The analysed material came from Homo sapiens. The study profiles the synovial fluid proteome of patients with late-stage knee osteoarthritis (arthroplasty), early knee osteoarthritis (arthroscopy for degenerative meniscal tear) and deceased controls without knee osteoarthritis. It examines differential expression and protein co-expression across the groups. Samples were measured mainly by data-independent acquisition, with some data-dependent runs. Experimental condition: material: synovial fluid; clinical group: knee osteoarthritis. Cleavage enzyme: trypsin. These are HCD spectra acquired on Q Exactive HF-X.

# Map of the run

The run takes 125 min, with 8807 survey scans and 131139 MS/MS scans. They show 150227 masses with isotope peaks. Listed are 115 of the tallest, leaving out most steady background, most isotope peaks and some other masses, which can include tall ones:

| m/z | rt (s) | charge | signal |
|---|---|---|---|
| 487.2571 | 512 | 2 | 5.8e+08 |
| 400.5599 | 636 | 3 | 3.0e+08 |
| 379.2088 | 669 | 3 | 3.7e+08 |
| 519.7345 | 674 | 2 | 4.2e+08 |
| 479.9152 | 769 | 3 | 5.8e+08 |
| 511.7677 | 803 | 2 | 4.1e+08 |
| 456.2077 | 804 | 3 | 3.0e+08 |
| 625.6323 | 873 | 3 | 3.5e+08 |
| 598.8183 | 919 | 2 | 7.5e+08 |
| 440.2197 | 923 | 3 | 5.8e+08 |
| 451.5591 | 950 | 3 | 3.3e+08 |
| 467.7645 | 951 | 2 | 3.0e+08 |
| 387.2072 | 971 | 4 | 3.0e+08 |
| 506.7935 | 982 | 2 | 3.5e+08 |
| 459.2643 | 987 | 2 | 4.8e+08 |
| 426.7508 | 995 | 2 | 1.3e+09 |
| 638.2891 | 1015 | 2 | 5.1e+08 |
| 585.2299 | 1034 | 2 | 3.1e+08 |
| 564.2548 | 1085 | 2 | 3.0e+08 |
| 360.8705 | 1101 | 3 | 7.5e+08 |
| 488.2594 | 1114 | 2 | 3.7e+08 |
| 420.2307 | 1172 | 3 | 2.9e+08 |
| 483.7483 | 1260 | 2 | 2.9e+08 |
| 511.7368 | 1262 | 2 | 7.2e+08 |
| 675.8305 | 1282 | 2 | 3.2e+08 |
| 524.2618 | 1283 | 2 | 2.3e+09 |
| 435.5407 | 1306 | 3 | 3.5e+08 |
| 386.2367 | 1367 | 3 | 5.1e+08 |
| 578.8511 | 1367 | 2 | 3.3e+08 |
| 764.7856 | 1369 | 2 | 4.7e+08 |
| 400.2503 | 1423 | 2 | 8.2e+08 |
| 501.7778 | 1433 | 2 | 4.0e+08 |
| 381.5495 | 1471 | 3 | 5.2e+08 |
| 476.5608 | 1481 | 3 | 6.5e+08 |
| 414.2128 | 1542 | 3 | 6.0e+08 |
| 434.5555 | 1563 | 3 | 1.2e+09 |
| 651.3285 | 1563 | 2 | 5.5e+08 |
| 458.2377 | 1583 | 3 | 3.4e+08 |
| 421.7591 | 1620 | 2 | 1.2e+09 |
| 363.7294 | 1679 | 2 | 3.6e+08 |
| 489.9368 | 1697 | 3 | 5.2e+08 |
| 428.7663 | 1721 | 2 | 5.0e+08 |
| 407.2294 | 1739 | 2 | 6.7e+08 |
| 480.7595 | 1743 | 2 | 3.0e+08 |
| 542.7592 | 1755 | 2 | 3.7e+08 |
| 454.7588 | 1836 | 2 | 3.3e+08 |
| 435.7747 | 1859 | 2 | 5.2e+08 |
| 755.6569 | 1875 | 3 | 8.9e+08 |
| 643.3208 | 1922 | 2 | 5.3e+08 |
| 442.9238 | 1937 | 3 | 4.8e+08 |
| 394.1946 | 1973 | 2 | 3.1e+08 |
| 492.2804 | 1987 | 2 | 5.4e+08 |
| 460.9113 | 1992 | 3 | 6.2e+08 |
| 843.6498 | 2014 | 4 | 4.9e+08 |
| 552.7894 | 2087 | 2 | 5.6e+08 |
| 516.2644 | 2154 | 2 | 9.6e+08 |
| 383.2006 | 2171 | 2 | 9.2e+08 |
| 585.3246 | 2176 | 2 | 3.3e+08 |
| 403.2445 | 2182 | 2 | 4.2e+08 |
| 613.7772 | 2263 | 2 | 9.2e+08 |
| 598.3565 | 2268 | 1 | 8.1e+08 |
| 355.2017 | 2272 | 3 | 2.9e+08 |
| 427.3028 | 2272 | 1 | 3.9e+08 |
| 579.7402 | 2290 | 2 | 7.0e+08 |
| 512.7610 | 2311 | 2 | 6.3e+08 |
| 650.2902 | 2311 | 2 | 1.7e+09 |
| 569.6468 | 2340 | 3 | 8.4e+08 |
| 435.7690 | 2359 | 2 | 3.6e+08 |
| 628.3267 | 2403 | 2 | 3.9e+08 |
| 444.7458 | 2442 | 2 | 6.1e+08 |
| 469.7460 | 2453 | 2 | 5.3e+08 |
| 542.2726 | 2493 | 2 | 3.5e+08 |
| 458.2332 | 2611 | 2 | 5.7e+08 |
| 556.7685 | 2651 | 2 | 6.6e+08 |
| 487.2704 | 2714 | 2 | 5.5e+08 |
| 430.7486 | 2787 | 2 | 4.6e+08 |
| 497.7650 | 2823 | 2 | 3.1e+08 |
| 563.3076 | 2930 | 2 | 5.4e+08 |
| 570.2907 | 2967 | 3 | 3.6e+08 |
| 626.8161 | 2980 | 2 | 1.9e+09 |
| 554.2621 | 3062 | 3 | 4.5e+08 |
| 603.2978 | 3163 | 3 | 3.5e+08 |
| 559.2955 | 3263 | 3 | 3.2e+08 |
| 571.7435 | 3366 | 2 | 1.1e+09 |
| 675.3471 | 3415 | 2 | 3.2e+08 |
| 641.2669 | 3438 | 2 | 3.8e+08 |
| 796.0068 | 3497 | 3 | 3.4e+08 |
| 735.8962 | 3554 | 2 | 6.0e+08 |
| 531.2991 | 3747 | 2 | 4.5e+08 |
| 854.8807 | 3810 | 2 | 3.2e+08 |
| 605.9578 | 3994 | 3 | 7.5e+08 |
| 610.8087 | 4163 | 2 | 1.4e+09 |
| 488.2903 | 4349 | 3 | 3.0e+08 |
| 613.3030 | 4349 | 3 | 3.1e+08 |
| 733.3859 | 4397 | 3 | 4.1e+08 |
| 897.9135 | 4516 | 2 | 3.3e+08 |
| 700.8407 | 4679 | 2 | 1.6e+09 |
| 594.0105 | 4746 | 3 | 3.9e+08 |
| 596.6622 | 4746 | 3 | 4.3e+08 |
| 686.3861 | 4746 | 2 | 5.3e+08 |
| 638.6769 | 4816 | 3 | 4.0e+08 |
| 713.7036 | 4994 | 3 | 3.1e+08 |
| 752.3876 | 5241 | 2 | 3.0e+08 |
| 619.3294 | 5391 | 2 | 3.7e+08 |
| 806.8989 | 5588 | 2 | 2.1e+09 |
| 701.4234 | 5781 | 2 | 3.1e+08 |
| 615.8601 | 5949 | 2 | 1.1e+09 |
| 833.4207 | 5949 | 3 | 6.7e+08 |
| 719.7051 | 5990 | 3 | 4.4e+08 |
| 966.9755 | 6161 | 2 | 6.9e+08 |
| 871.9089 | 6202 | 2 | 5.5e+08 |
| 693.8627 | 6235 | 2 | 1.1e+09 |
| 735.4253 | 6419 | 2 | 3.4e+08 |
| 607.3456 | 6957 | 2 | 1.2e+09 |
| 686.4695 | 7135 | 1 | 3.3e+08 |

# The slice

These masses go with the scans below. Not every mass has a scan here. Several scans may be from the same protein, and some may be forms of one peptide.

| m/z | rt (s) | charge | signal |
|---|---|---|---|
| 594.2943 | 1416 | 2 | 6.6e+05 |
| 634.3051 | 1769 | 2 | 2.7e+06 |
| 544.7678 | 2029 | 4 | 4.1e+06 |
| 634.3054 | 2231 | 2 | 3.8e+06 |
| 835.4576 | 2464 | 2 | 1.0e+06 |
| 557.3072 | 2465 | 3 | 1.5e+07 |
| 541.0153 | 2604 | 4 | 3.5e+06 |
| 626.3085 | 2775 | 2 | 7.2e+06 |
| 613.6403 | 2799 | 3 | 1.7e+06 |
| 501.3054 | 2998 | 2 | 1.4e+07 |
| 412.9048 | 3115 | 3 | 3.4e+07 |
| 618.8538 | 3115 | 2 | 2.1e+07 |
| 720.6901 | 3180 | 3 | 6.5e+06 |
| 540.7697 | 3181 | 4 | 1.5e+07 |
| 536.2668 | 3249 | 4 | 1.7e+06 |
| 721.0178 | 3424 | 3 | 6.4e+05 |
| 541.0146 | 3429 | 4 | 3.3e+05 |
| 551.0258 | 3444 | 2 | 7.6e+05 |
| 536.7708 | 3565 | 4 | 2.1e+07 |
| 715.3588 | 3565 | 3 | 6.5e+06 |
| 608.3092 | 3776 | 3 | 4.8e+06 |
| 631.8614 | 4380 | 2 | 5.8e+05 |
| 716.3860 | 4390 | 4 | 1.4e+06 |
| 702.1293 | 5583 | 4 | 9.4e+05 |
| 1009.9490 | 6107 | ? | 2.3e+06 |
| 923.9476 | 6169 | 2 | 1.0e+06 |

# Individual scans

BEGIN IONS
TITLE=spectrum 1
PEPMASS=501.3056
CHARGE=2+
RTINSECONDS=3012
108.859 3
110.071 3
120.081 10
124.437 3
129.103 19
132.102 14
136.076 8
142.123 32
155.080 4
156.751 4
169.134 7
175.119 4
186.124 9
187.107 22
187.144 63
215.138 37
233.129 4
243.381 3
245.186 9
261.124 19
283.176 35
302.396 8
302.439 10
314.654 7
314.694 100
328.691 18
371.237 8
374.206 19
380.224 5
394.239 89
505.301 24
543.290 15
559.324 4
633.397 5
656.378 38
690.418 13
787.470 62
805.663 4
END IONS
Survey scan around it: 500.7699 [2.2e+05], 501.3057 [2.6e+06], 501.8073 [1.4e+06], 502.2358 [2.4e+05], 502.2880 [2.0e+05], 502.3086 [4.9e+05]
Assignment: ITPGKPYIL (confidence 0.99)
From: Complement C4-B (C4B, P0C0L5) (or a close relative)
Assigned peaks: y1 = 132.10, y2 = 245.19, y4 = 505.30, y5 = 633.40, y6 = 690.42, y7 = 787.47, y7(2+) = 394.24, b2 = 215.14, a2 = 187.14, int(PG) = 155.08, int(GK) = 186.12, int(PY-CO) = 233.13, int(PY) = 261.12, int(PGK) = 283.18, int(PYI) = 374.21, int(PGKPY) = 543.29, int(PGKPYI) = 656.38, Y immonium = 136.08

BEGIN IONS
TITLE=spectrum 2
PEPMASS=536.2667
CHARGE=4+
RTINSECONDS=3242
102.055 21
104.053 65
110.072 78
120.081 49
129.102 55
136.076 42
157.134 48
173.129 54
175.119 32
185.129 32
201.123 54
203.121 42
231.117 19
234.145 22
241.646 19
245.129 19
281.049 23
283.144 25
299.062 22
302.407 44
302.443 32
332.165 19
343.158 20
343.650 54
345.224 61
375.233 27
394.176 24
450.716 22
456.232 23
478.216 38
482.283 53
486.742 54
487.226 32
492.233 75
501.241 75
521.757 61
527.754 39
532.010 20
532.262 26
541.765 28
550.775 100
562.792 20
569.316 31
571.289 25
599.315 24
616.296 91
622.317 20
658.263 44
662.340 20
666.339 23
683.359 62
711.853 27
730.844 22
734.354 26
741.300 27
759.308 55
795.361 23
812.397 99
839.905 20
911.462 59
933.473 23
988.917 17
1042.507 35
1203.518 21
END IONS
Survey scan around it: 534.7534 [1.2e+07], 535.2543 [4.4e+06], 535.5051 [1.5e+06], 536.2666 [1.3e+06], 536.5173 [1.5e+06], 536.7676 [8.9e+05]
Assignment: M(ox)RPSTD(-h2o)TITVMVENSHGLR (confidence 0.40); M(ox)RPS(-h2o)TDTITVMVENSHGLR (confidence 0.25); M(ox)RPST(-h2o)DTITVMVENSHGLR (confidence 0.20); M(ox)RPSTDT(-h2o)ITVMVENSHGLR (confidence 0.05)
Localization is not certain.
From: Complement C4-B (C4B, P0C0L5) (or a close relative)
Assigned peaks (best match): y1 = 175.12, y3 = 345.22, y4 = 482.28, y4(2+) = 241.65, y5 = 569.32, y6 = 683.36, y7 = 812.40, y8 = 911.46, y8(2+) = 456.23, y9 = 1042.51, y9(2+) = 521.76, y10(2+) = 571.29, b6(2+) = 343.65, b7(2+) = 394.18, b8(2+) = 450.72, b9(2+) = 501.24, b10(2+) = 550.78, b11(2+) = 616.30, y6-NH3 = 666.34, b9-H2O(2+) = 492.23, b10-H2O(2+) = 541.77, precursor-NH3(4+) = 532.01, int(TV-CO) = 173.13, int(TV) = 201.12, int(VM-CO) = 203.12, int(VM) = 231.12, int(TVM) = 332.17, int(VEN) = 343.16, E immonium = 102.06, M immonium = 104.05, H immonium = 110.07, precursor-NH3(4+) isotope = 532.26

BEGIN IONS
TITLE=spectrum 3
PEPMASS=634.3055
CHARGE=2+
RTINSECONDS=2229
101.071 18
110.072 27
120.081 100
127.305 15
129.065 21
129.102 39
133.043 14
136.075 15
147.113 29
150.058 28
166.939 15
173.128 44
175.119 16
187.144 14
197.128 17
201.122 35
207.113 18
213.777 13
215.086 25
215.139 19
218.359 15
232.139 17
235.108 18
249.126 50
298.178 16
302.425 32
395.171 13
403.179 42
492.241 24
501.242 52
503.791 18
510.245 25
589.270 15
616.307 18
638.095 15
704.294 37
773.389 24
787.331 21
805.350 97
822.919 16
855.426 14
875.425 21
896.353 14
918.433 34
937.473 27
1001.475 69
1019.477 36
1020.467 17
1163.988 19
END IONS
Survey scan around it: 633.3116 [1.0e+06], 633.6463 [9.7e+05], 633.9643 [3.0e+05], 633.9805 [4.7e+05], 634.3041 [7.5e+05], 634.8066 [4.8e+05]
Assignment: M(ox)RPSTDTITVM (confidence 0.95)
From: Complement C4-B (C4B, P0C0L5) (or a close relative)
Assigned peaks: y1 = 150.06, y2 = 249.13, b5 = 589.27, b6 = 704.29, b7 = 805.35, b7(2+) = 403.18, b8 = 918.43, b9 = 1019.48, b9(2+) = 510.25, b7-H2O = 787.33, b9-H2O = 1001.48, b9-H2O(2+) = 501.24

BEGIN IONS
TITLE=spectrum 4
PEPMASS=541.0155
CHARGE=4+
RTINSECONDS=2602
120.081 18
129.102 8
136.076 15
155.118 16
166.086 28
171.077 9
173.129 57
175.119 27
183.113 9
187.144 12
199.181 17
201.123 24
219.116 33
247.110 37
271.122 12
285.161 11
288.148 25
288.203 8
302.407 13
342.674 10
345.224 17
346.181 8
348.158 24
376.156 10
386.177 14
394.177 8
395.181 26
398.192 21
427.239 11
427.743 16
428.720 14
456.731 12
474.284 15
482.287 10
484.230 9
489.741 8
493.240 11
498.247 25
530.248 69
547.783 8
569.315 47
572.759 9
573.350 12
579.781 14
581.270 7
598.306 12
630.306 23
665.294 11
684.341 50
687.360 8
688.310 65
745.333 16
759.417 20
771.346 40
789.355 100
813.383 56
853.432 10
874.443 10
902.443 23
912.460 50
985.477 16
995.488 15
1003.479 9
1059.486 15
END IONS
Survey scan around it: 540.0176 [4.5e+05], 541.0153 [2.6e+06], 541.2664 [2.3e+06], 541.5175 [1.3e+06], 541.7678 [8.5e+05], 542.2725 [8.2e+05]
Assignment: MRPSTDTITVM(ox)VEN(deam)SHGLR (confidence 0.99)
From: Complement C4-B (C4B, P0C0L5) (or a close relative)
Assigned peaks: y1 = 175.12, y2 = 288.20, y3 = 345.22, y4 = 482.29, y5 = 569.32, y5(2+) = 285.16, y6 = 684.34, y6(2+) = 342.67, y7 = 813.38, y8 = 912.46, y8(2+) = 456.73, y9 = 1059.49, y9(2+) = 530.25, y10(2+) = 579.78, y11(2+) = 630.31, b2 = 288.15, b6 = 688.31, b7 = 789.36, b7(2+) = 395.18, b8 = 902.44, b9 = 1003.48, y7-H2O(2+) = 398.19, y9-CH4SO = 995.49, y9-CH4SO(2+) = 498.25, y10-CH4SO(2+) = 547.78, y11-CH4SO(2+) = 598.31, b2-NH3 = 271.12, b7-H2O = 771.35, b7-H2O(2+) = 386.18, b9-H2O = 985.48, b9-H2O(2+) = 493.24, a8 = 874.44, int(TV-CO) = 173.13, int(TV-H2O) = 183.11, int(TV) = 201.12, int(VM(ox)-CO) = 219.12, int(VM(ox)) = 247.11, int(VM(ox)V) = 346.18, int(TVM(ox)) = 348.16, int(M(ox)VE) = 376.16

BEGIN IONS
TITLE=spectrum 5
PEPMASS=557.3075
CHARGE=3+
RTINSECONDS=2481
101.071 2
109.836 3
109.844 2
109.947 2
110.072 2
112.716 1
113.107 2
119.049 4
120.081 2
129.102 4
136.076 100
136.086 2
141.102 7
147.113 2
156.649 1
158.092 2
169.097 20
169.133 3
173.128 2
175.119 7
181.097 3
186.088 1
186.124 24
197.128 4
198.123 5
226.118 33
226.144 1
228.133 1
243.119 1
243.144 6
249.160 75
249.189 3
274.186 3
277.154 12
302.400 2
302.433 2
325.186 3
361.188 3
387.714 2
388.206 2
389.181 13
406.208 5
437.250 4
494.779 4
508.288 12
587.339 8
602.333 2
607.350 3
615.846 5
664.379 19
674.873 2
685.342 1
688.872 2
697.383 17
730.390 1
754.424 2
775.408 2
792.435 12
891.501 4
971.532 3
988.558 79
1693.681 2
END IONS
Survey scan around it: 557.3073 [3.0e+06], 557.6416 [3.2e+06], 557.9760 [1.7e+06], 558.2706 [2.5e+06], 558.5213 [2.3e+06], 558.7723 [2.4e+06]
Assignment: YIYGK(cam)PVQGVAYVR (confidence 0.90)
From: Complement C4-B (C4B, P0C0L5) (or a close relative)
Assigned peaks: y1 = 175.12, y2 = 274.19, y3 = 437.25, y4 = 508.29, y5 = 607.35, y6 = 664.38, y7 = 792.44, y8 = 891.50, y9 = 988.56, y9(2+) = 494.78, y10(2+) = 587.34, y11(2+) = 615.85, y12(2+) = 697.38, b2 = 277.15, y1-NH3 = 158.09, y7-NH3 = 775.41, y7-NH3(2+) = 388.21, y9-NH3 = 971.53, y12-NH3(2+) = 688.87, a2 = 249.16, int(PV-CO) = 169.13, int(QG) = 186.09, int(PV) = 197.13, int(VQ) = 228.13, int(GK(cam)) = 243.14, int(PVQ) = 325.19, int(YGK(cam)) = 406.21, Q immonium = 101.07, Y immonium = 136.08

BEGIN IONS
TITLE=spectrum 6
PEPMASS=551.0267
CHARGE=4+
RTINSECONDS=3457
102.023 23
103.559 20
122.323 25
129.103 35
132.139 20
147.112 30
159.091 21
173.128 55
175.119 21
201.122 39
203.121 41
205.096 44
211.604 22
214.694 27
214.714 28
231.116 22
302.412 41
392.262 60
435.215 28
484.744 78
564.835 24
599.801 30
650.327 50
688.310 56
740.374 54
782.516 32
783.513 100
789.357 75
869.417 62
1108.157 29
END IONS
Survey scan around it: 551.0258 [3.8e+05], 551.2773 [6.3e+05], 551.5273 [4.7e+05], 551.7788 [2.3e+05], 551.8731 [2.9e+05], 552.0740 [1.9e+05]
Assignment: MRPSTDTITVMVENSH(cam)GLR (confidence 0.35); something else (confidence 0.65)
From: Complement C4-B (C4B, P0C0L5) (or a close relative), if the peptide is right
Assigned peaks: y1 = 175.12, y6 = 740.37, y7 = 869.42, y7(2+) = 435.22, y8(2+) = 484.74, y10(2+) = 599.80, y11(2+) = 650.33, b6 = 688.31, b7 = 789.36

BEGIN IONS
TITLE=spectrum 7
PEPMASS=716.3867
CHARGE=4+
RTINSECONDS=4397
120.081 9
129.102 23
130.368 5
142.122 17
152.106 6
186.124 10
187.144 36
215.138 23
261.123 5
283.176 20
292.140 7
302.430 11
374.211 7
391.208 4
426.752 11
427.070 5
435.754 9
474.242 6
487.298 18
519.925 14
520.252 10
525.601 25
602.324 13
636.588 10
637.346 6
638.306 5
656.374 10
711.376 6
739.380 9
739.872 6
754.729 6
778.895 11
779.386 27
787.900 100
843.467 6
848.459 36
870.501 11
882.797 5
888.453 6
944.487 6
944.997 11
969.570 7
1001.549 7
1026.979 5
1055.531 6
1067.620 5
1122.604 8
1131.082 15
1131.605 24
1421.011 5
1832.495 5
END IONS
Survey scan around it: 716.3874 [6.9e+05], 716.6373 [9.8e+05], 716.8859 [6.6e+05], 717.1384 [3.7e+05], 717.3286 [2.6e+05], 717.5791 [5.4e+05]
Assignment: ITPGKPYILTVPGH(cam)LDEMQLDIQAR (confidence 0.25); ITPGKPYILTVPGHLDE(cam)MQLDIQAR (confidence 0.05); something else (confidence 0.70)
Localization is not certain.
From: Complement C4-B (C4B, P0C0L5) (or a close relative), if the peptide is right
Assigned peaks (best match): y3 = 374.21, y4 = 487.30, y5 = 602.32, y7 = 843.47, b2 = 215.14, b8 = 870.50, b8(2+) = 435.75, b17(2+) = 945.00, b20(2+) = 1131.08, b8-H2O(2+) = 426.75, b10-NH3 = 1067.62, b20-NH3(2+) = 1122.60, a2 = 187.14, int(PGK) = 283.18, int(PGKPYI) = 656.37

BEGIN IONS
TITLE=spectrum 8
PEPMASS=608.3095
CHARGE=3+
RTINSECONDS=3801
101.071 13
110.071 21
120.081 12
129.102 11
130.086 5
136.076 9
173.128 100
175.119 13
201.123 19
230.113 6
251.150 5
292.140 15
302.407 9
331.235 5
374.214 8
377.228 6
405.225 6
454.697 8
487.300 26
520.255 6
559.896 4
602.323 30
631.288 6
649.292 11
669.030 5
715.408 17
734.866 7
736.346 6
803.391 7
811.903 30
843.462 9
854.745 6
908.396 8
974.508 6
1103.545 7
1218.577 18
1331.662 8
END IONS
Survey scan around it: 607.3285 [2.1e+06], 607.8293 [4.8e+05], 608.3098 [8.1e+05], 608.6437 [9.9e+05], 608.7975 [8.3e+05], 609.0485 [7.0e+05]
Assignment: TVPGHLDEMQLDIQAR (confidence 0.99)
From: Complement C4-B (C4B, P0C0L5) (or a close relative)
Assigned peaks: y1 = 175.12, y3 = 374.21, y4 = 487.30, y5 = 602.32, y6 = 715.41, y7 = 843.46, y8 = 974.51, y9 = 1103.55, y10 = 1218.58, y11 = 1331.66, y12(2+) = 734.87, y14(2+) = 811.90, b2 = 201.12, y14-NH3(2+) = 803.39, a2 = 173.13, int(HL) = 251.15, int(PGH) = 292.14, int(PGHL) = 405.23, int(PGHLD) = 520.26, int(PGHLDE) = 649.29, Q immonium = 101.07, H immonium = 110.07

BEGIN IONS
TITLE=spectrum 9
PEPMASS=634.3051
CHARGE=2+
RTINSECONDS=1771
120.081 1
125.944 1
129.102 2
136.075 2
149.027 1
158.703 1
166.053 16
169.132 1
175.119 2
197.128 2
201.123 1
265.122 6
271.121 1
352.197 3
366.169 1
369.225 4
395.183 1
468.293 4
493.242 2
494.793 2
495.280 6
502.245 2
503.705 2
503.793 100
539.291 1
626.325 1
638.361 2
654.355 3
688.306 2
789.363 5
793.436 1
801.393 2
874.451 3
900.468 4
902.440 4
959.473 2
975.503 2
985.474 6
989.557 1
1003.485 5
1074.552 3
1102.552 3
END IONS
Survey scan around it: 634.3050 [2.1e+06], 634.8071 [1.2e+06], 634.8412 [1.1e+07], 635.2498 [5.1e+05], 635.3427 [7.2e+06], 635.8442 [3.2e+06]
Against scan 4, the neutral mass is about 893.44 Da lighter. Shared peaks include scan 4's b6, b7, b7(2+), b8 and b9. Moved by the same mass: scan 4's y9 to 166.05 (y1 here).
Assignment: MRPSTDTITVM(ox) (confidence 0.99)
From: Complement C4-B (C4B, P0C0L5) (or a close relative)
Assigned peaks: y1 = 166.05, y2 = 265.12, y3 = 366.17, b6 = 688.31, b7 = 789.36, b7(2+) = 395.18, b8 = 902.44, b9 = 1003.49, b9(2+) = 502.25, b10 = 1102.55, y2-CH4SO = 201.12, b2-NH3 = 271.12, b9-H2O = 985.47, b9-H2O(2+) = 493.24

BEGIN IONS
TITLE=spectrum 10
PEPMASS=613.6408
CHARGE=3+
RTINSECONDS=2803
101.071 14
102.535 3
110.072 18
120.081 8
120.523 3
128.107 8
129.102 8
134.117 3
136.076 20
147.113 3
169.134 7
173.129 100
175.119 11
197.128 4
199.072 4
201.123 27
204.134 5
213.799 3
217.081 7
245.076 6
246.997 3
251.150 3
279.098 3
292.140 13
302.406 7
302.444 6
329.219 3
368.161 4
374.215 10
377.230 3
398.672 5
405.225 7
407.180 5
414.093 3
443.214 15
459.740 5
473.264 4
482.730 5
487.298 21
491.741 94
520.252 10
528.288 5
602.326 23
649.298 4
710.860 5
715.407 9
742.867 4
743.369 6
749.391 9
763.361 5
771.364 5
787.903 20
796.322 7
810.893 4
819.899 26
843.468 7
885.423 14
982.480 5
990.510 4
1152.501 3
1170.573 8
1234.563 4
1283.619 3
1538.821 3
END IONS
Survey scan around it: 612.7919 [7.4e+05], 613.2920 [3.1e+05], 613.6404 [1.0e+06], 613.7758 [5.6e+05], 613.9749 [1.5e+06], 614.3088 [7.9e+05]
Relative to scan 8, the neutral mass is about 15.99 Da heavier. The peaks in common include scan 8's b2, y1, y3, y4, y5, y6 and y7. Shifted by that mass, divided by the ion's charge: that scan's y8 to 990.51, y10 to 1234.56, y12(2+) to 742.87, y14(2+) to 819.90.
Assignment: TVPGHLDEM(ox)QLDIQAR (confidence 0.99)
From: Complement C4-B (C4B, P0C0L5) (or a close relative)
Assigned peaks: y1 = 175.12, y3 = 374.22, y4 = 487.30, y5 = 602.33, y6 = 715.41, y7 = 843.47, y8 = 990.51, y10 = 1234.56, y12(2+) = 742.87, y13(2+) = 771.36, y14(2+) = 819.90, b2 = 201.12, y10-CH4SO = 1170.57, y12-CH4SO(2+) = 710.86, y14-CH4SO(2+) = 787.90, y14-H2O(2+) = 810.89, a2 = 173.13, int(VP-CO) = 169.13, int(VP) = 197.13, int(DE-CO) = 217.08, int(DE) = 245.08, int(HL) = 251.15, int(PGH) = 292.14, int(PGHL) = 405.23, int(PGHLD) = 520.25, Q immonium = 101.07, H immonium = 110.07, y12(2+) isotope = 743.37

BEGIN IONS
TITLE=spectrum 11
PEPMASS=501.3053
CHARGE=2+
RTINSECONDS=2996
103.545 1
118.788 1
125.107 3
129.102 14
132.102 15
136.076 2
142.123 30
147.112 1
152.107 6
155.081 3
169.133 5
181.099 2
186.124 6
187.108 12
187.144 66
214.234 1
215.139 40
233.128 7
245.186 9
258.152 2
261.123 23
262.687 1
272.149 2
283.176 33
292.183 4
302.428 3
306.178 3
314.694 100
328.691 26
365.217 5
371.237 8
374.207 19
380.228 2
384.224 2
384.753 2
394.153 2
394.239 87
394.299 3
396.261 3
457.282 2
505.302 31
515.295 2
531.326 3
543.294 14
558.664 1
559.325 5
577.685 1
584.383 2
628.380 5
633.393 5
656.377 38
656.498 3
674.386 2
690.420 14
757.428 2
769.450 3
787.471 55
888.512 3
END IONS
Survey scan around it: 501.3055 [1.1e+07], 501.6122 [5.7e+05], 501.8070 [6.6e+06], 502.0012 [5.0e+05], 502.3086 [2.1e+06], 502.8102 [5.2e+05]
The same precursor as scan 1 and at about the same time. The peaks in common include that scan's b2, y1, y2, y4, y5, y6, y7 and y7(2+).
Assignment: ITPGKPYIL (confidence 0.99)
From: Complement C4-B (C4B, P0C0L5) (or a close relative)
Assigned peaks: y1 = 132.10, y2 = 245.19, y4 = 505.30, y5 = 633.39, y6 = 690.42, y7 = 787.47, y7(2+) = 394.24, y8 = 888.51, b2 = 215.14, b7 = 757.43, a2 = 187.14, int(PG) = 155.08, int(GK) = 186.12, int(PY-CO) = 233.13, int(PY) = 261.12, int(PGK) = 283.18, int(PYI) = 374.21, int(PGKP) = 380.23, int(TPGK) = 384.22, int(PGKPY) = 543.29, int(PGKPYI) = 656.38, Y immonium = 136.08

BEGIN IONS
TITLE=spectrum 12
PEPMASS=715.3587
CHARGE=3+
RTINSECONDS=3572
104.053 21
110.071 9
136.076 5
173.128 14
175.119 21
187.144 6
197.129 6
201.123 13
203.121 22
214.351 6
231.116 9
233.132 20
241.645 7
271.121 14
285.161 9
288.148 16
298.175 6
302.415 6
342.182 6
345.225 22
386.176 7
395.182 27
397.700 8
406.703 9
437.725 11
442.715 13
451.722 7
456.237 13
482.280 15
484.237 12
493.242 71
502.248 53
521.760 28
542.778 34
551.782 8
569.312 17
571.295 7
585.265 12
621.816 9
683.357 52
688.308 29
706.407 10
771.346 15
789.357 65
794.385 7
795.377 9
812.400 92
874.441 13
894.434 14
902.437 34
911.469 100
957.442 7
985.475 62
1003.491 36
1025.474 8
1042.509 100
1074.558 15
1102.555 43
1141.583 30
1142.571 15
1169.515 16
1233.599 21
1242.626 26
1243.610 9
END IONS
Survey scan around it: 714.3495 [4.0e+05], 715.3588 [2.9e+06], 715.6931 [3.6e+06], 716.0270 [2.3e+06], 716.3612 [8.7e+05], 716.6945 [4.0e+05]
Relative to scan 4, the neutral mass is about 16.98 Da lighter. Recurring here: that scan's b7(2+), b8, b9, y1, y3, y4, y5 and y5(2+). Shifted by that mass, divided by the ion's charge: scan 4's y9 to 1042.51, y9(2+) to 521.76, y10(2+) to 571.30, y11(2+) to 621.82.
Assignment: MRPSTDTITVMVENSHGLR (confidence 0.99)
From: Complement C4-B (C4B, P0C0L5) (or a close relative)
Assigned peaks: y1 = 175.12, y3 = 345.23, y4 = 482.28, y4(2+) = 241.65, y5 = 569.31, y5(2+) = 285.16, y6 = 683.36, y6(2+) = 342.18, y7 = 812.40, y7(2+) = 406.70, y8 = 911.47, y8(2+) = 456.24, y9 = 1042.51, y9(2+) = 521.76, y10 = 1141.58, y10(2+) = 571.30, y11 = 1242.63, y11(2+) = 621.82, b2 = 288.15, b6 = 688.31, b7 = 789.36, b7(2+) = 395.18, b8 = 902.44, b8(2+) = 451.72, b9 = 1003.49, b9(2+) = 502.25, b10 = 1102.56, b10(2+) = 551.78, b11 = 1233.60, b18(2+) = 985.48, y4-NH3(2+) = 233.13, y7-H2O = 794.39, y7-NH3 = 795.38, y7-H2O(2+) = 397.70, y8-NH3 = 894.43, y9-NH3 = 1025.47, b2-NH3 = 271.12, b7-H2O = 771.35, b7-H2O(2+) = 386.18, b8-H2O(2+) = 442.72, b9-H2O(2+) = 493.24, b10-H2O(2+) = 542.78, a8 = 874.44, a10 = 1074.56, int(TV-CO) = 173.13, int(TV) = 201.12, int(VM-CO) = 203.12, int(VM) = 231.12, M immonium = 104.05, H immonium = 110.07

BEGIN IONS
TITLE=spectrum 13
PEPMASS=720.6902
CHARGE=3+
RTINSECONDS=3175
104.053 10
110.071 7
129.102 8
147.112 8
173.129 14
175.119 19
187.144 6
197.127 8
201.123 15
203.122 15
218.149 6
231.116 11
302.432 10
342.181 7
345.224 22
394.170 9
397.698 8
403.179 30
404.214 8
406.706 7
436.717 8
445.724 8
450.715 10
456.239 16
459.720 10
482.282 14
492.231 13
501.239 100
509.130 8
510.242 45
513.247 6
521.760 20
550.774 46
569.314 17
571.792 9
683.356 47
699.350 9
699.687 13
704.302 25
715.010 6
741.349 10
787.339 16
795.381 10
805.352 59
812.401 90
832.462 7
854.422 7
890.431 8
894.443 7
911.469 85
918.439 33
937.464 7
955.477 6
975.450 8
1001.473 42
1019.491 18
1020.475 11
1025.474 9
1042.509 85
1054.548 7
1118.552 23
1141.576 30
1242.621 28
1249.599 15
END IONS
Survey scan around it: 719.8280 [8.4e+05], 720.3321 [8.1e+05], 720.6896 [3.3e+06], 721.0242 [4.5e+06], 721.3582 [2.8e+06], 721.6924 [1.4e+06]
Compared with scan 4, this peptide measures about 0.98 Da lighter. Recurring here: scan 4's y1, y3, y4 and y5. Moved by the same mass, divided by the ion's charge: scan 4's y6 to 683.36, y6(2+) to 342.18, y7 to 812.40, y8 to 911.47, y8(2+) to 456.24.
Assignment: M(ox)RPSTDTITVMVENSHGLR (confidence 0.99)
From: Complement C4-B (C4B, P0C0L5) (or a close relative)
Assigned peaks: y1 = 175.12, y3 = 345.22, y4 = 482.28, y5 = 569.31, y6 = 683.36, y6(2+) = 342.18, y7 = 812.40, y7(2+) = 406.71, y8 = 911.47, y8(2+) = 456.24, y9 = 1042.51, y9(2+) = 521.76, y10 = 1141.58, y11 = 1242.62, b6 = 704.30, b7 = 805.35, b7(2+) = 403.18, b8 = 918.44, b8(2+) = 459.72, b9 = 1019.49, b9(2+) = 510.24, b10 = 1118.55, b11 = 1249.60, y7-NH3 = 795.38, y7-H2O(2+) = 397.70, y8-NH3 = 894.44, y9-NH3 = 1025.47, y9-NH3(2+) = 513.25, b7-CH4SO = 741.35, b7-H2O = 787.34, b7-H2O(2+) = 394.17, b8-H2O(2+) = 450.72, b9-H2O = 1001.47, b9-H2O(2+) = 501.24, b10-CH4SO = 1054.55, b10-H2O(2+) = 550.77, precursor-NH3(3+) = 715.01, int(TV-CO) = 173.13, int(TV) = 201.12, int(VM-CO) = 203.12, int(VM) = 231.12, M immonium = 104.05, H immonium = 110.07

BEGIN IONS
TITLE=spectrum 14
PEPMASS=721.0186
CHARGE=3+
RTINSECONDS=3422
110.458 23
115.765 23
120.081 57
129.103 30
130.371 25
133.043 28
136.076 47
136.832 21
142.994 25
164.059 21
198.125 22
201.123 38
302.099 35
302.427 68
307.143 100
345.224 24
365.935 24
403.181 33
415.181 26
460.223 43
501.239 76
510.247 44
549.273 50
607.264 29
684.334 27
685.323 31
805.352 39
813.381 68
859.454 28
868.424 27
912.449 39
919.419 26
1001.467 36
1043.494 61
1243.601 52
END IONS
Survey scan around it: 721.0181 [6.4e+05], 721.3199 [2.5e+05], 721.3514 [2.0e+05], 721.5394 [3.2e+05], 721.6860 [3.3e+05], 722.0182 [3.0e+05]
The same neutral mass as scan 4, at another charge, but 14 min later. A modification may sit on another residue here, which would move the fragments between the two sites. Shared peaks include that scan's y3, y6, y7 and y8.
Assignment: M(ox)RPSTDTITVMVEN(deam)SHGLR (confidence 0.80); something else (confidence 0.20)
From: Complement C4-B (C4B, P0C0L5) (or a close relative), if the peptide is right
Assigned peaks: y3 = 345.22, y6 = 684.33, y7 = 813.38, y8 = 912.45, y9 = 1043.49, y11 = 1243.60, b7 = 805.35, b7(2+) = 403.18, b9(2+) = 510.25, b9-H2O = 1001.47, b9-H2O(2+) = 501.24

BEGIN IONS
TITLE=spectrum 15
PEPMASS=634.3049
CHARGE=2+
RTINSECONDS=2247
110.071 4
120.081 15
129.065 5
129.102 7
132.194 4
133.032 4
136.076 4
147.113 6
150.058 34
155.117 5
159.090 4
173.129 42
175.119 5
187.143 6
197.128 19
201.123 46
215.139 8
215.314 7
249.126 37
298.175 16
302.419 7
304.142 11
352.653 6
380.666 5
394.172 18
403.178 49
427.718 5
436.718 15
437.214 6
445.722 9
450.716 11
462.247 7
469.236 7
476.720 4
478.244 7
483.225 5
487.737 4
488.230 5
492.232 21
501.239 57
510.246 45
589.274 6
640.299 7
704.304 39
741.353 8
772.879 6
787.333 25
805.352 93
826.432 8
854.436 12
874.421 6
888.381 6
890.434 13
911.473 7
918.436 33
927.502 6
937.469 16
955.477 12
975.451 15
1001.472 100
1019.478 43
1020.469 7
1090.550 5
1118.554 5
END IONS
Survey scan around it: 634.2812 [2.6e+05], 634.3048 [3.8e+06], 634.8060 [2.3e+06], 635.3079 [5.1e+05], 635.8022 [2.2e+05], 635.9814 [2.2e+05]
Same precursor as scan 3 and at about the same time. Recurring here: scan 3's b6, b7, b7(2+), b8, b9, b9(2+), y1 and y2.
Assignment: M(ox)RPSTDTITVM (confidence 0.99)
From: Complement C4-B (C4B, P0C0L5) (or a close relative)
Assigned peaks: y1 = 150.06, y2 = 249.13, b2 = 304.14, b4 = 488.23, b5 = 589.27, b6 = 704.30, b6(2+) = 352.65, b7 = 805.35, b7(2+) = 403.18, b8 = 918.44, b9 = 1019.48, b9(2+) = 510.25, b10 = 1118.55, b7-CH4SO = 741.35, b7-H2O = 787.33, b7-H2O(2+) = 394.17, b8-CH4SO = 854.44, b8-H2O(2+) = 450.72, b9-CH4SO = 955.48, b9-H2O = 1001.47, b9-H2O(2+) = 501.24, a8 = 890.43, a10 = 1090.55, int(TV-CO) = 173.13, int(TI-CO) = 187.14, int(TI-H2O) = 197.13, int(TV) = 201.12, int(TI) = 215.14

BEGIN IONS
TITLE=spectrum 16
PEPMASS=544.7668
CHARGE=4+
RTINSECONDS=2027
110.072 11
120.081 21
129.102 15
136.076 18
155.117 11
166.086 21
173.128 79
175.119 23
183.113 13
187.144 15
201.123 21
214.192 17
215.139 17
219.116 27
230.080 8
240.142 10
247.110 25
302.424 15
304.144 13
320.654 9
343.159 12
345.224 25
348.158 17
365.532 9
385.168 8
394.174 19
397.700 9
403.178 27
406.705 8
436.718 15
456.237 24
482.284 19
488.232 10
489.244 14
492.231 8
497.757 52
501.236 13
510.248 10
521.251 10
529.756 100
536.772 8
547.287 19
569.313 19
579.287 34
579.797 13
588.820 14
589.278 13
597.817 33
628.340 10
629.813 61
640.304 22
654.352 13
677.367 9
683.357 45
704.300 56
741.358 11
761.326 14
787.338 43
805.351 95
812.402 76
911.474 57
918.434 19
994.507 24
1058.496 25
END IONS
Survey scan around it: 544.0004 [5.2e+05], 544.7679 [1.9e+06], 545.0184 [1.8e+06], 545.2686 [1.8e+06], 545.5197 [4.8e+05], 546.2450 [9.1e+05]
Against scan 13, the neutral mass is about 15.99 Da heavier. Shared peaks include scan 13's y3, y4, y5, y6, y7, y7(2+), y8 and y8(2+). Moved by the same mass, divided by the ion's charge: scan 13's y9 to 1058.50, y9(2+) to 529.76.
Assignment: M(ox)RPSTDTITVM(ox)VENSHGLR (confidence 0.99)
From: Complement C4-B (C4B, P0C0L5) (or a close relative)
Assigned peaks: y1 = 175.12, y3 = 345.22, y4 = 482.28, y5 = 569.31, y6 = 683.36, y7 = 812.40, y7(2+) = 406.71, y8 = 911.47, y8(2+) = 456.24, y9 = 1058.50, y9(2+) = 529.76, y10(2+) = 579.29, y11(2+) = 629.81, b2 = 304.14, b4 = 488.23, b5 = 589.28, b6 = 704.30, b7 = 805.35, b7(2+) = 403.18, b8 = 918.43, b9(2+) = 510.25, y7-H2O(2+) = 397.70, y9-CH4SO = 994.51, y9-CH4SO(2+) = 497.76, y10-CH4SO(2+) = 547.29, y11-CH4SO(2+) = 597.82, b6-CH4SO = 640.30, b7-H2O = 787.34, b7-H2O(2+) = 394.17, b9-H2O(2+) = 501.24, int(TV-CO) = 173.13, int(TV-H2O) = 183.11, int(TI-CO) = 187.14, int(TV) = 201.12, int(TI) = 215.14, int(VM(ox)-CO) = 219.12, int(VM(ox)) = 247.11, int(VEN) = 343.16, int(TVM(ox)) = 348.16, H immonium = 110.07

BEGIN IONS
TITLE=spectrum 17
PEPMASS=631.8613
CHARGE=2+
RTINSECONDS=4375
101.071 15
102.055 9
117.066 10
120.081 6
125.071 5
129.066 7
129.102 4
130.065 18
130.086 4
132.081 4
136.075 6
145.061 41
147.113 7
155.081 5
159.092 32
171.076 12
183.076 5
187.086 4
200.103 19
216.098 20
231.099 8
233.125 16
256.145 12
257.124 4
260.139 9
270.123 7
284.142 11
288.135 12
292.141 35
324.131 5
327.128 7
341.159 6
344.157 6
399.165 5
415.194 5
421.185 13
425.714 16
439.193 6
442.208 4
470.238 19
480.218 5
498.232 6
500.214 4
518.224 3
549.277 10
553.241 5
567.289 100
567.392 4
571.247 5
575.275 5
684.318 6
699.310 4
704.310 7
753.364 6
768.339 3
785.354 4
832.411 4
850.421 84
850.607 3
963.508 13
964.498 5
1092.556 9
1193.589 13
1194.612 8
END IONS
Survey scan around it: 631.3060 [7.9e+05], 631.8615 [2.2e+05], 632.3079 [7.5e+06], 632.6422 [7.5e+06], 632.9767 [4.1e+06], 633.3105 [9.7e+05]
Assignment: no peptide assigned

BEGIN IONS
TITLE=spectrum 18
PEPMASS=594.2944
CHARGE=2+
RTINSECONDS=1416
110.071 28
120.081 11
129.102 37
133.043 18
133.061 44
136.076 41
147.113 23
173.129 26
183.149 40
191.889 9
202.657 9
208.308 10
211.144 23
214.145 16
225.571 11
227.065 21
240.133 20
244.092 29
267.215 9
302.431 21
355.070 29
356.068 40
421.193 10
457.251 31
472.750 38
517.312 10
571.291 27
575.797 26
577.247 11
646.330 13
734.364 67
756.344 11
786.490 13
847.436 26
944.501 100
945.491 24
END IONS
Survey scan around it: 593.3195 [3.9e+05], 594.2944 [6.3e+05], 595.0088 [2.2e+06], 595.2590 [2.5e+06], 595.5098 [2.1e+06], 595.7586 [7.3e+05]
Assignment: DQPIYNPGQR (confidence 0.99)
From: Complement C4-B (C4B, P0C0L5) (or a close relative)
Assigned peaks: y4 = 457.25, y5 = 571.29, y6 = 734.36, y7 = 847.44, y8 = 944.50, y8(2+) = 472.75, b2 = 244.09, b2-NH3 = 227.07, int(PI-CO) = 183.15, int(PI) = 211.14, Y immonium = 136.08

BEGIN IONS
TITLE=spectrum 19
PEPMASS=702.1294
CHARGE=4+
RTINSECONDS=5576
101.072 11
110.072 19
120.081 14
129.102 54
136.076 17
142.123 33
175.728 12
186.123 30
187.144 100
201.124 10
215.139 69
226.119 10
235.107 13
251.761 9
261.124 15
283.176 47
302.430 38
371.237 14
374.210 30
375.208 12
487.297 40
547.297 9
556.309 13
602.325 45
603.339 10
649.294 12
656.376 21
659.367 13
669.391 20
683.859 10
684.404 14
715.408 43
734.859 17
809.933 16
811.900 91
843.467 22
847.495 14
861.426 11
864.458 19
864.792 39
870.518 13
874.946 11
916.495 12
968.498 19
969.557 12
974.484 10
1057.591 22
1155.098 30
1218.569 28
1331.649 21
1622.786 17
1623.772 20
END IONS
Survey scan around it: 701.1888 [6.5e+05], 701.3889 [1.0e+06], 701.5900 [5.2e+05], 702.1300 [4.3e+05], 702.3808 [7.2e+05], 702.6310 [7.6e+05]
Relative to scan 8, the neutral mass is about 982.58 Da heavier. Shared peaks include that scan's y4, y5, y6, y7, y10, y11, y12(2+) and y14(2+).
Assignment: ITPGKPYILTVPGHLDEMQLDIQAR (confidence 0.99)
From: Complement C4-B (C4B, P0C0L5) (or a close relative)
Assigned peaks: y3 = 374.21, y4 = 487.30, y5 = 602.33, y6 = 715.41, y7 = 843.47, y10 = 1218.57, y11 = 1331.65, y12(2+) = 734.86, y14 = 1622.79, y14(2+) = 811.90, y15(2+) = 861.43, y17(2+) = 968.50, y20(2+) = 1155.10, y23(3+) = 864.46, b2 = 215.14, b8 = 870.52, b13(2+) = 669.39, b17(2+) = 916.50, a2 = 187.14, int(GK) = 186.12, int(TV) = 201.12, int(PY) = 261.12, int(PGK) = 283.18, int(PGHLDE) = 649.29, int(PGKPYI) = 656.38, Q immonium = 101.07, H immonium = 110.07, Y immonium = 136.08, y23(3+) isotope = 864.79

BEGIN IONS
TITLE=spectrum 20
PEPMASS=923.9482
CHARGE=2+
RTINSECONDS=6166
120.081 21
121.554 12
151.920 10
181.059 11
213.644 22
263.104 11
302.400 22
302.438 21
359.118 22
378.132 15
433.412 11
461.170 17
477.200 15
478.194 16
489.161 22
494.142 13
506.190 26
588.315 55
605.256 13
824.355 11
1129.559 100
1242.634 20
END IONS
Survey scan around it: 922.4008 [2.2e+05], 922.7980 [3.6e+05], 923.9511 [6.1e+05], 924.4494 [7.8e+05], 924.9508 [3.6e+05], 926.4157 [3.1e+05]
Assignment: QDDFVIPDISEPGTWK (confidence 0.90)
From: Complement C4-B (C4B, P0C0L5) (or a close relative)
Assigned peaks: y5 = 588.32, y10 = 1129.56, y11 = 1242.63, b3 = 359.12, b4 = 506.19, b5 = 605.26, b4-NH3 = 489.16, a4 = 478.19, int(DF) = 263.10, int(DDF) = 378.13, int(DDFV) = 477.20, F immonium = 120.08

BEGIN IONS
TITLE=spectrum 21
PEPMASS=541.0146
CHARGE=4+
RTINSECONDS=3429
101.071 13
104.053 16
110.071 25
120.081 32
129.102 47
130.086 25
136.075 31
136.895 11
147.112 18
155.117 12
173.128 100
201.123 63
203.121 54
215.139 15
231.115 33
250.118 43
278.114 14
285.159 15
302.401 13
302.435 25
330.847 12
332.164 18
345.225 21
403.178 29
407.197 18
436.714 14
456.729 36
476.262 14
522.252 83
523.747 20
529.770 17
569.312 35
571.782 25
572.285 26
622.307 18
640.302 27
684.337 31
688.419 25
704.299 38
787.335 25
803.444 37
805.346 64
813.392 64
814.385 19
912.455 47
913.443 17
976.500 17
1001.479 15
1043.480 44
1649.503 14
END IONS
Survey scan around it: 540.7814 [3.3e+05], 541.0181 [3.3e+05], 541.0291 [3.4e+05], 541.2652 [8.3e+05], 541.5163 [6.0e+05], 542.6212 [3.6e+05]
Same precursor as scan 4, but 14 min later. A modification may sit on another residue here, which would move the fragments between the two sites. The peaks in common include that scan's y3, y5, y5(2+), y6, y7, y8 and y8(2+).
Assignment: M(ox)RPSTDTITVMVEN(deam)SHGLR (confidence 0.90); MRP(ox)STDTITVMVEN(deam)SHGLR (confidence 0.10)
Localization is not certain.
From: Complement C4-B (C4B, P0C0L5) (or a close relative)
Assigned peaks (best match): y3 = 345.23, y5 = 569.31, y5(2+) = 285.16, y6 = 684.34, y7 = 813.39, y7(2+) = 407.20, y8 = 912.46, y8(2+) = 456.73, y9 = 1043.48, y9(2+) = 522.25, y10(2+) = 571.78, y11(2+) = 622.31, b6 = 704.30, b7 = 805.35, b7(2+) = 403.18, b6-CH4SO = 640.30, b7-H2O = 787.34, b9-H2O = 1001.48, int(TV-CO) = 173.13, int(TV) = 201.12, int(VM-CO) = 203.12, int(TI) = 215.14, int(VM) = 231.12, int(TVM) = 332.16, M immonium = 104.05, H immonium = 110.07, y10(2+) isotope = 572.29

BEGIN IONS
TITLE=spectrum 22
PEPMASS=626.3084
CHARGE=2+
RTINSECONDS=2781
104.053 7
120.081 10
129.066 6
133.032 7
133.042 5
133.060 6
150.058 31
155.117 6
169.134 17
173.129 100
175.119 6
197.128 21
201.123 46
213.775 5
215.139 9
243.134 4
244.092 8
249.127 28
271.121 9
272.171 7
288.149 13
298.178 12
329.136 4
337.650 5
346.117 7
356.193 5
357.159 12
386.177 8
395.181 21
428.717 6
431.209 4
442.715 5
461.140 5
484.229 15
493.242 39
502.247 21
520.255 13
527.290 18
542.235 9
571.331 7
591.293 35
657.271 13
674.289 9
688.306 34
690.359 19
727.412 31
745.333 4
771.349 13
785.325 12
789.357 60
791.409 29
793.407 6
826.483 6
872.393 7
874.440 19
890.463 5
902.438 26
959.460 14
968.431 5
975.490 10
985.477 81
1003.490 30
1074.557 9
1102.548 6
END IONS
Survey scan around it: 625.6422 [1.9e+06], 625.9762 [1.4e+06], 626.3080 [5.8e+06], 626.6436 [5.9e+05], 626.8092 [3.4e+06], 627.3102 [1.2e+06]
Relative to scan 15, the neutral mass is about 15.99 Da lighter. Recurring here: scan 15's y1 and y2. Shifted by that mass, divided by the ion's charge: that scan's b2 to 288.15, b6 to 688.31, b7 to 789.36, b7(2+) to 395.18, b8 to 902.44.
Assignment: MRPSTDTITVM (confidence 0.99)
From: Complement C4-B (C4B, P0C0L5) (or a close relative)
Assigned peaks: y1 = 150.06, y2 = 249.13, b2 = 288.15, b6 = 688.31, b7 = 789.36, b7(2+) = 395.18, b8 = 902.44, b9 = 1003.49, b9(2+) = 502.25, b10 = 1102.55, b2-NH3 = 271.12, b7-H2O = 771.35, b7-H2O(2+) = 386.18, b8-H2O(2+) = 442.72, b9-H2O = 985.48, b9-H2O(2+) = 493.24, a8 = 874.44, a9 = 975.49, a10 = 1074.56, int(TV-CO) = 173.13, int(TI-H2O) = 197.13, int(TV) = 201.12, int(TI) = 215.14, M immonium = 104.05

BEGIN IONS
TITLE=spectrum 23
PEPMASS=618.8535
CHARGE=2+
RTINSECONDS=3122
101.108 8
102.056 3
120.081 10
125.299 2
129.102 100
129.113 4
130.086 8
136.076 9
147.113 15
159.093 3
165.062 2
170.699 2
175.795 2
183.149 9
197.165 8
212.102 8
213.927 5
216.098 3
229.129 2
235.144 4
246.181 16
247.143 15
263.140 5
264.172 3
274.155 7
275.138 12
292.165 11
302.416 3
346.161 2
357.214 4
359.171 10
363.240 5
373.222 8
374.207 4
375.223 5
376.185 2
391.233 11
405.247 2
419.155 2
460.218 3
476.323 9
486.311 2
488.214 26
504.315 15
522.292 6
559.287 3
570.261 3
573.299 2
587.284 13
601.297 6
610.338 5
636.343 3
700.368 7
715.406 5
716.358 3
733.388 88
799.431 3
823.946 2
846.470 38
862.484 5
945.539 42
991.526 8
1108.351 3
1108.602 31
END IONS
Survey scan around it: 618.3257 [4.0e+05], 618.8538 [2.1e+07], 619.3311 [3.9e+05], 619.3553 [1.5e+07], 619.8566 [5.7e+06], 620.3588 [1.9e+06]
Assignment: KYVLPNFEVK (confidence 0.99)
From: Complement C4-B (C4B, P0C0L5) (or a close relative)
Assigned peaks: y1 = 147.11, y2 = 246.18, y3 = 375.22, y4 = 522.29, y6 = 733.39, y7 = 846.47, y8 = 945.54, y9 = 1108.60, b2 = 292.17, b3 = 391.23, b4 = 504.32, b6 = 715.41, b7 = 862.48, b8 = 991.53, y1-H2O = 129.10, y1-NH3 = 130.09, y3-H2O = 357.21, y6-NH3 = 716.36, b2-H2O = 274.16, b2-NH3 = 275.14, b3-H2O = 373.22, b3-NH3 = 374.21, b4-H2O = 486.31, a1 = 101.11, a2 = 264.17, a3 = 363.24, a4 = 476.32, precursor-NH3(2+) = 610.34, int(PN) = 212.10, int(YV-CO) = 235.14, int(YV) = 263.14, int(PNF) = 359.17, int(FEV) = 376.19, int(PNFE) = 488.21, int(PNFEV) = 587.28, E immonium = 102.06, F immonium = 120.08, Y immonium = 136.08

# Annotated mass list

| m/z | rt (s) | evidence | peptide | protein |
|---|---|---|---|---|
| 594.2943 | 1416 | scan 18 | DQPIYNPGQR | C4B (or a close relative) |
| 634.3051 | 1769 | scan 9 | MRPSTDTITVM(ox) | C4B (or a close relative) |
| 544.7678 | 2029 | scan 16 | M(ox)RPSTDTITVM(ox)VENSHGLR | C4B (or a close relative) |
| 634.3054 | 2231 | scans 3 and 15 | M(ox)RPSTDTITVM | C4B (or a close relative) |
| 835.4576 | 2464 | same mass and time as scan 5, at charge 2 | YIYGK(cam)PVQGVAYVR | C4B (or a close relative) |
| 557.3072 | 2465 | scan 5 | YIYGK(cam)PVQGVAYVR | C4B (or a close relative) |
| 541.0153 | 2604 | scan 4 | MRPSTDTITVM(ox)VEN(deam)SHGLR | C4B (or a close relative) |
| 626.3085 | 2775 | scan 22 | MRPSTDTITVM | C4B (or a close relative) |
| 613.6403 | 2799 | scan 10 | TVPGHLDEM(ox)QLDIQAR | C4B (or a close relative) |
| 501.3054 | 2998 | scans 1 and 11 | ITPGKPYIL | C4B (or a close relative) |
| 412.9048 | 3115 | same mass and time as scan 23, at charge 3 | KYVLPNFEVK | C4B (or a close relative) |
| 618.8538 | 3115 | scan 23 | KYVLPNFEVK | C4B (or a close relative) |
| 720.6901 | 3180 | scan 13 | M(ox)RPSTDTITVMVENSHGLR | C4B (or a close relative) |
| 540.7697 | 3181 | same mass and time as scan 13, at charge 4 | M(ox)RPSTDTITVMVENSHGLR | C4B (or a close relative) |
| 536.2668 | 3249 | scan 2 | M(ox)RPSTD(-h2o)TITVMVENSHGLR (site uncertain) | C4B (or a close relative) |
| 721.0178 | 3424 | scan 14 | M(ox)RPSTDTITVMVEN(deam)SHGLR (uncertain) | C4B (or a close relative), if the peptide is right |
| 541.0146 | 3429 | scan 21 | M(ox)RPSTDTITVMVEN(deam)SHGLR (site uncertain) | C4B (or a close relative) |
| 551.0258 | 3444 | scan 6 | MRPSTDTITVMVENSH(cam)GLR (only a guess) | C4B (or a close relative), if the peptide is right |
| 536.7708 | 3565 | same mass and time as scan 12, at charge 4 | MRPSTDTITVMVENSHGLR | C4B (or a close relative) |
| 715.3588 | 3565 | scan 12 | MRPSTDTITVMVENSHGLR | C4B (or a close relative) |
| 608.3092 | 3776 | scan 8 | TVPGHLDEMQLDIQAR | C4B (or a close relative) |
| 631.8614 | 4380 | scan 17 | unlabelled | - |
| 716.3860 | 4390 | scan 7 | ITPGKPYILTVPGH(cam)LDEMQLDIQAR (only a guess) | C4B (or a close relative), if the peptide is right |
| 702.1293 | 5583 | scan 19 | ITPGKPYILTVPGHLDEMQLDIQAR | C4B (or a close relative) |
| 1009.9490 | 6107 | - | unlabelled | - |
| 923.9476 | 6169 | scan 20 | QDDFVIPDISEPGTWK | C4B (or a close relative) |

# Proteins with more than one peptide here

- Scans 1, 2, 3, 4, 5, 8, 9, 10, 11, 12, 13, 15, 16, 18, 19, 20, 21, 22 and 23: 9 peptides of Complement C4-B (C4B, P0C0L5). These scans cover residues 146-155, 167-185, 199-214 and 235-283 of its 1744 residues. Each could also come from a close relative. Scans 6, 7 and 14 may belong here too.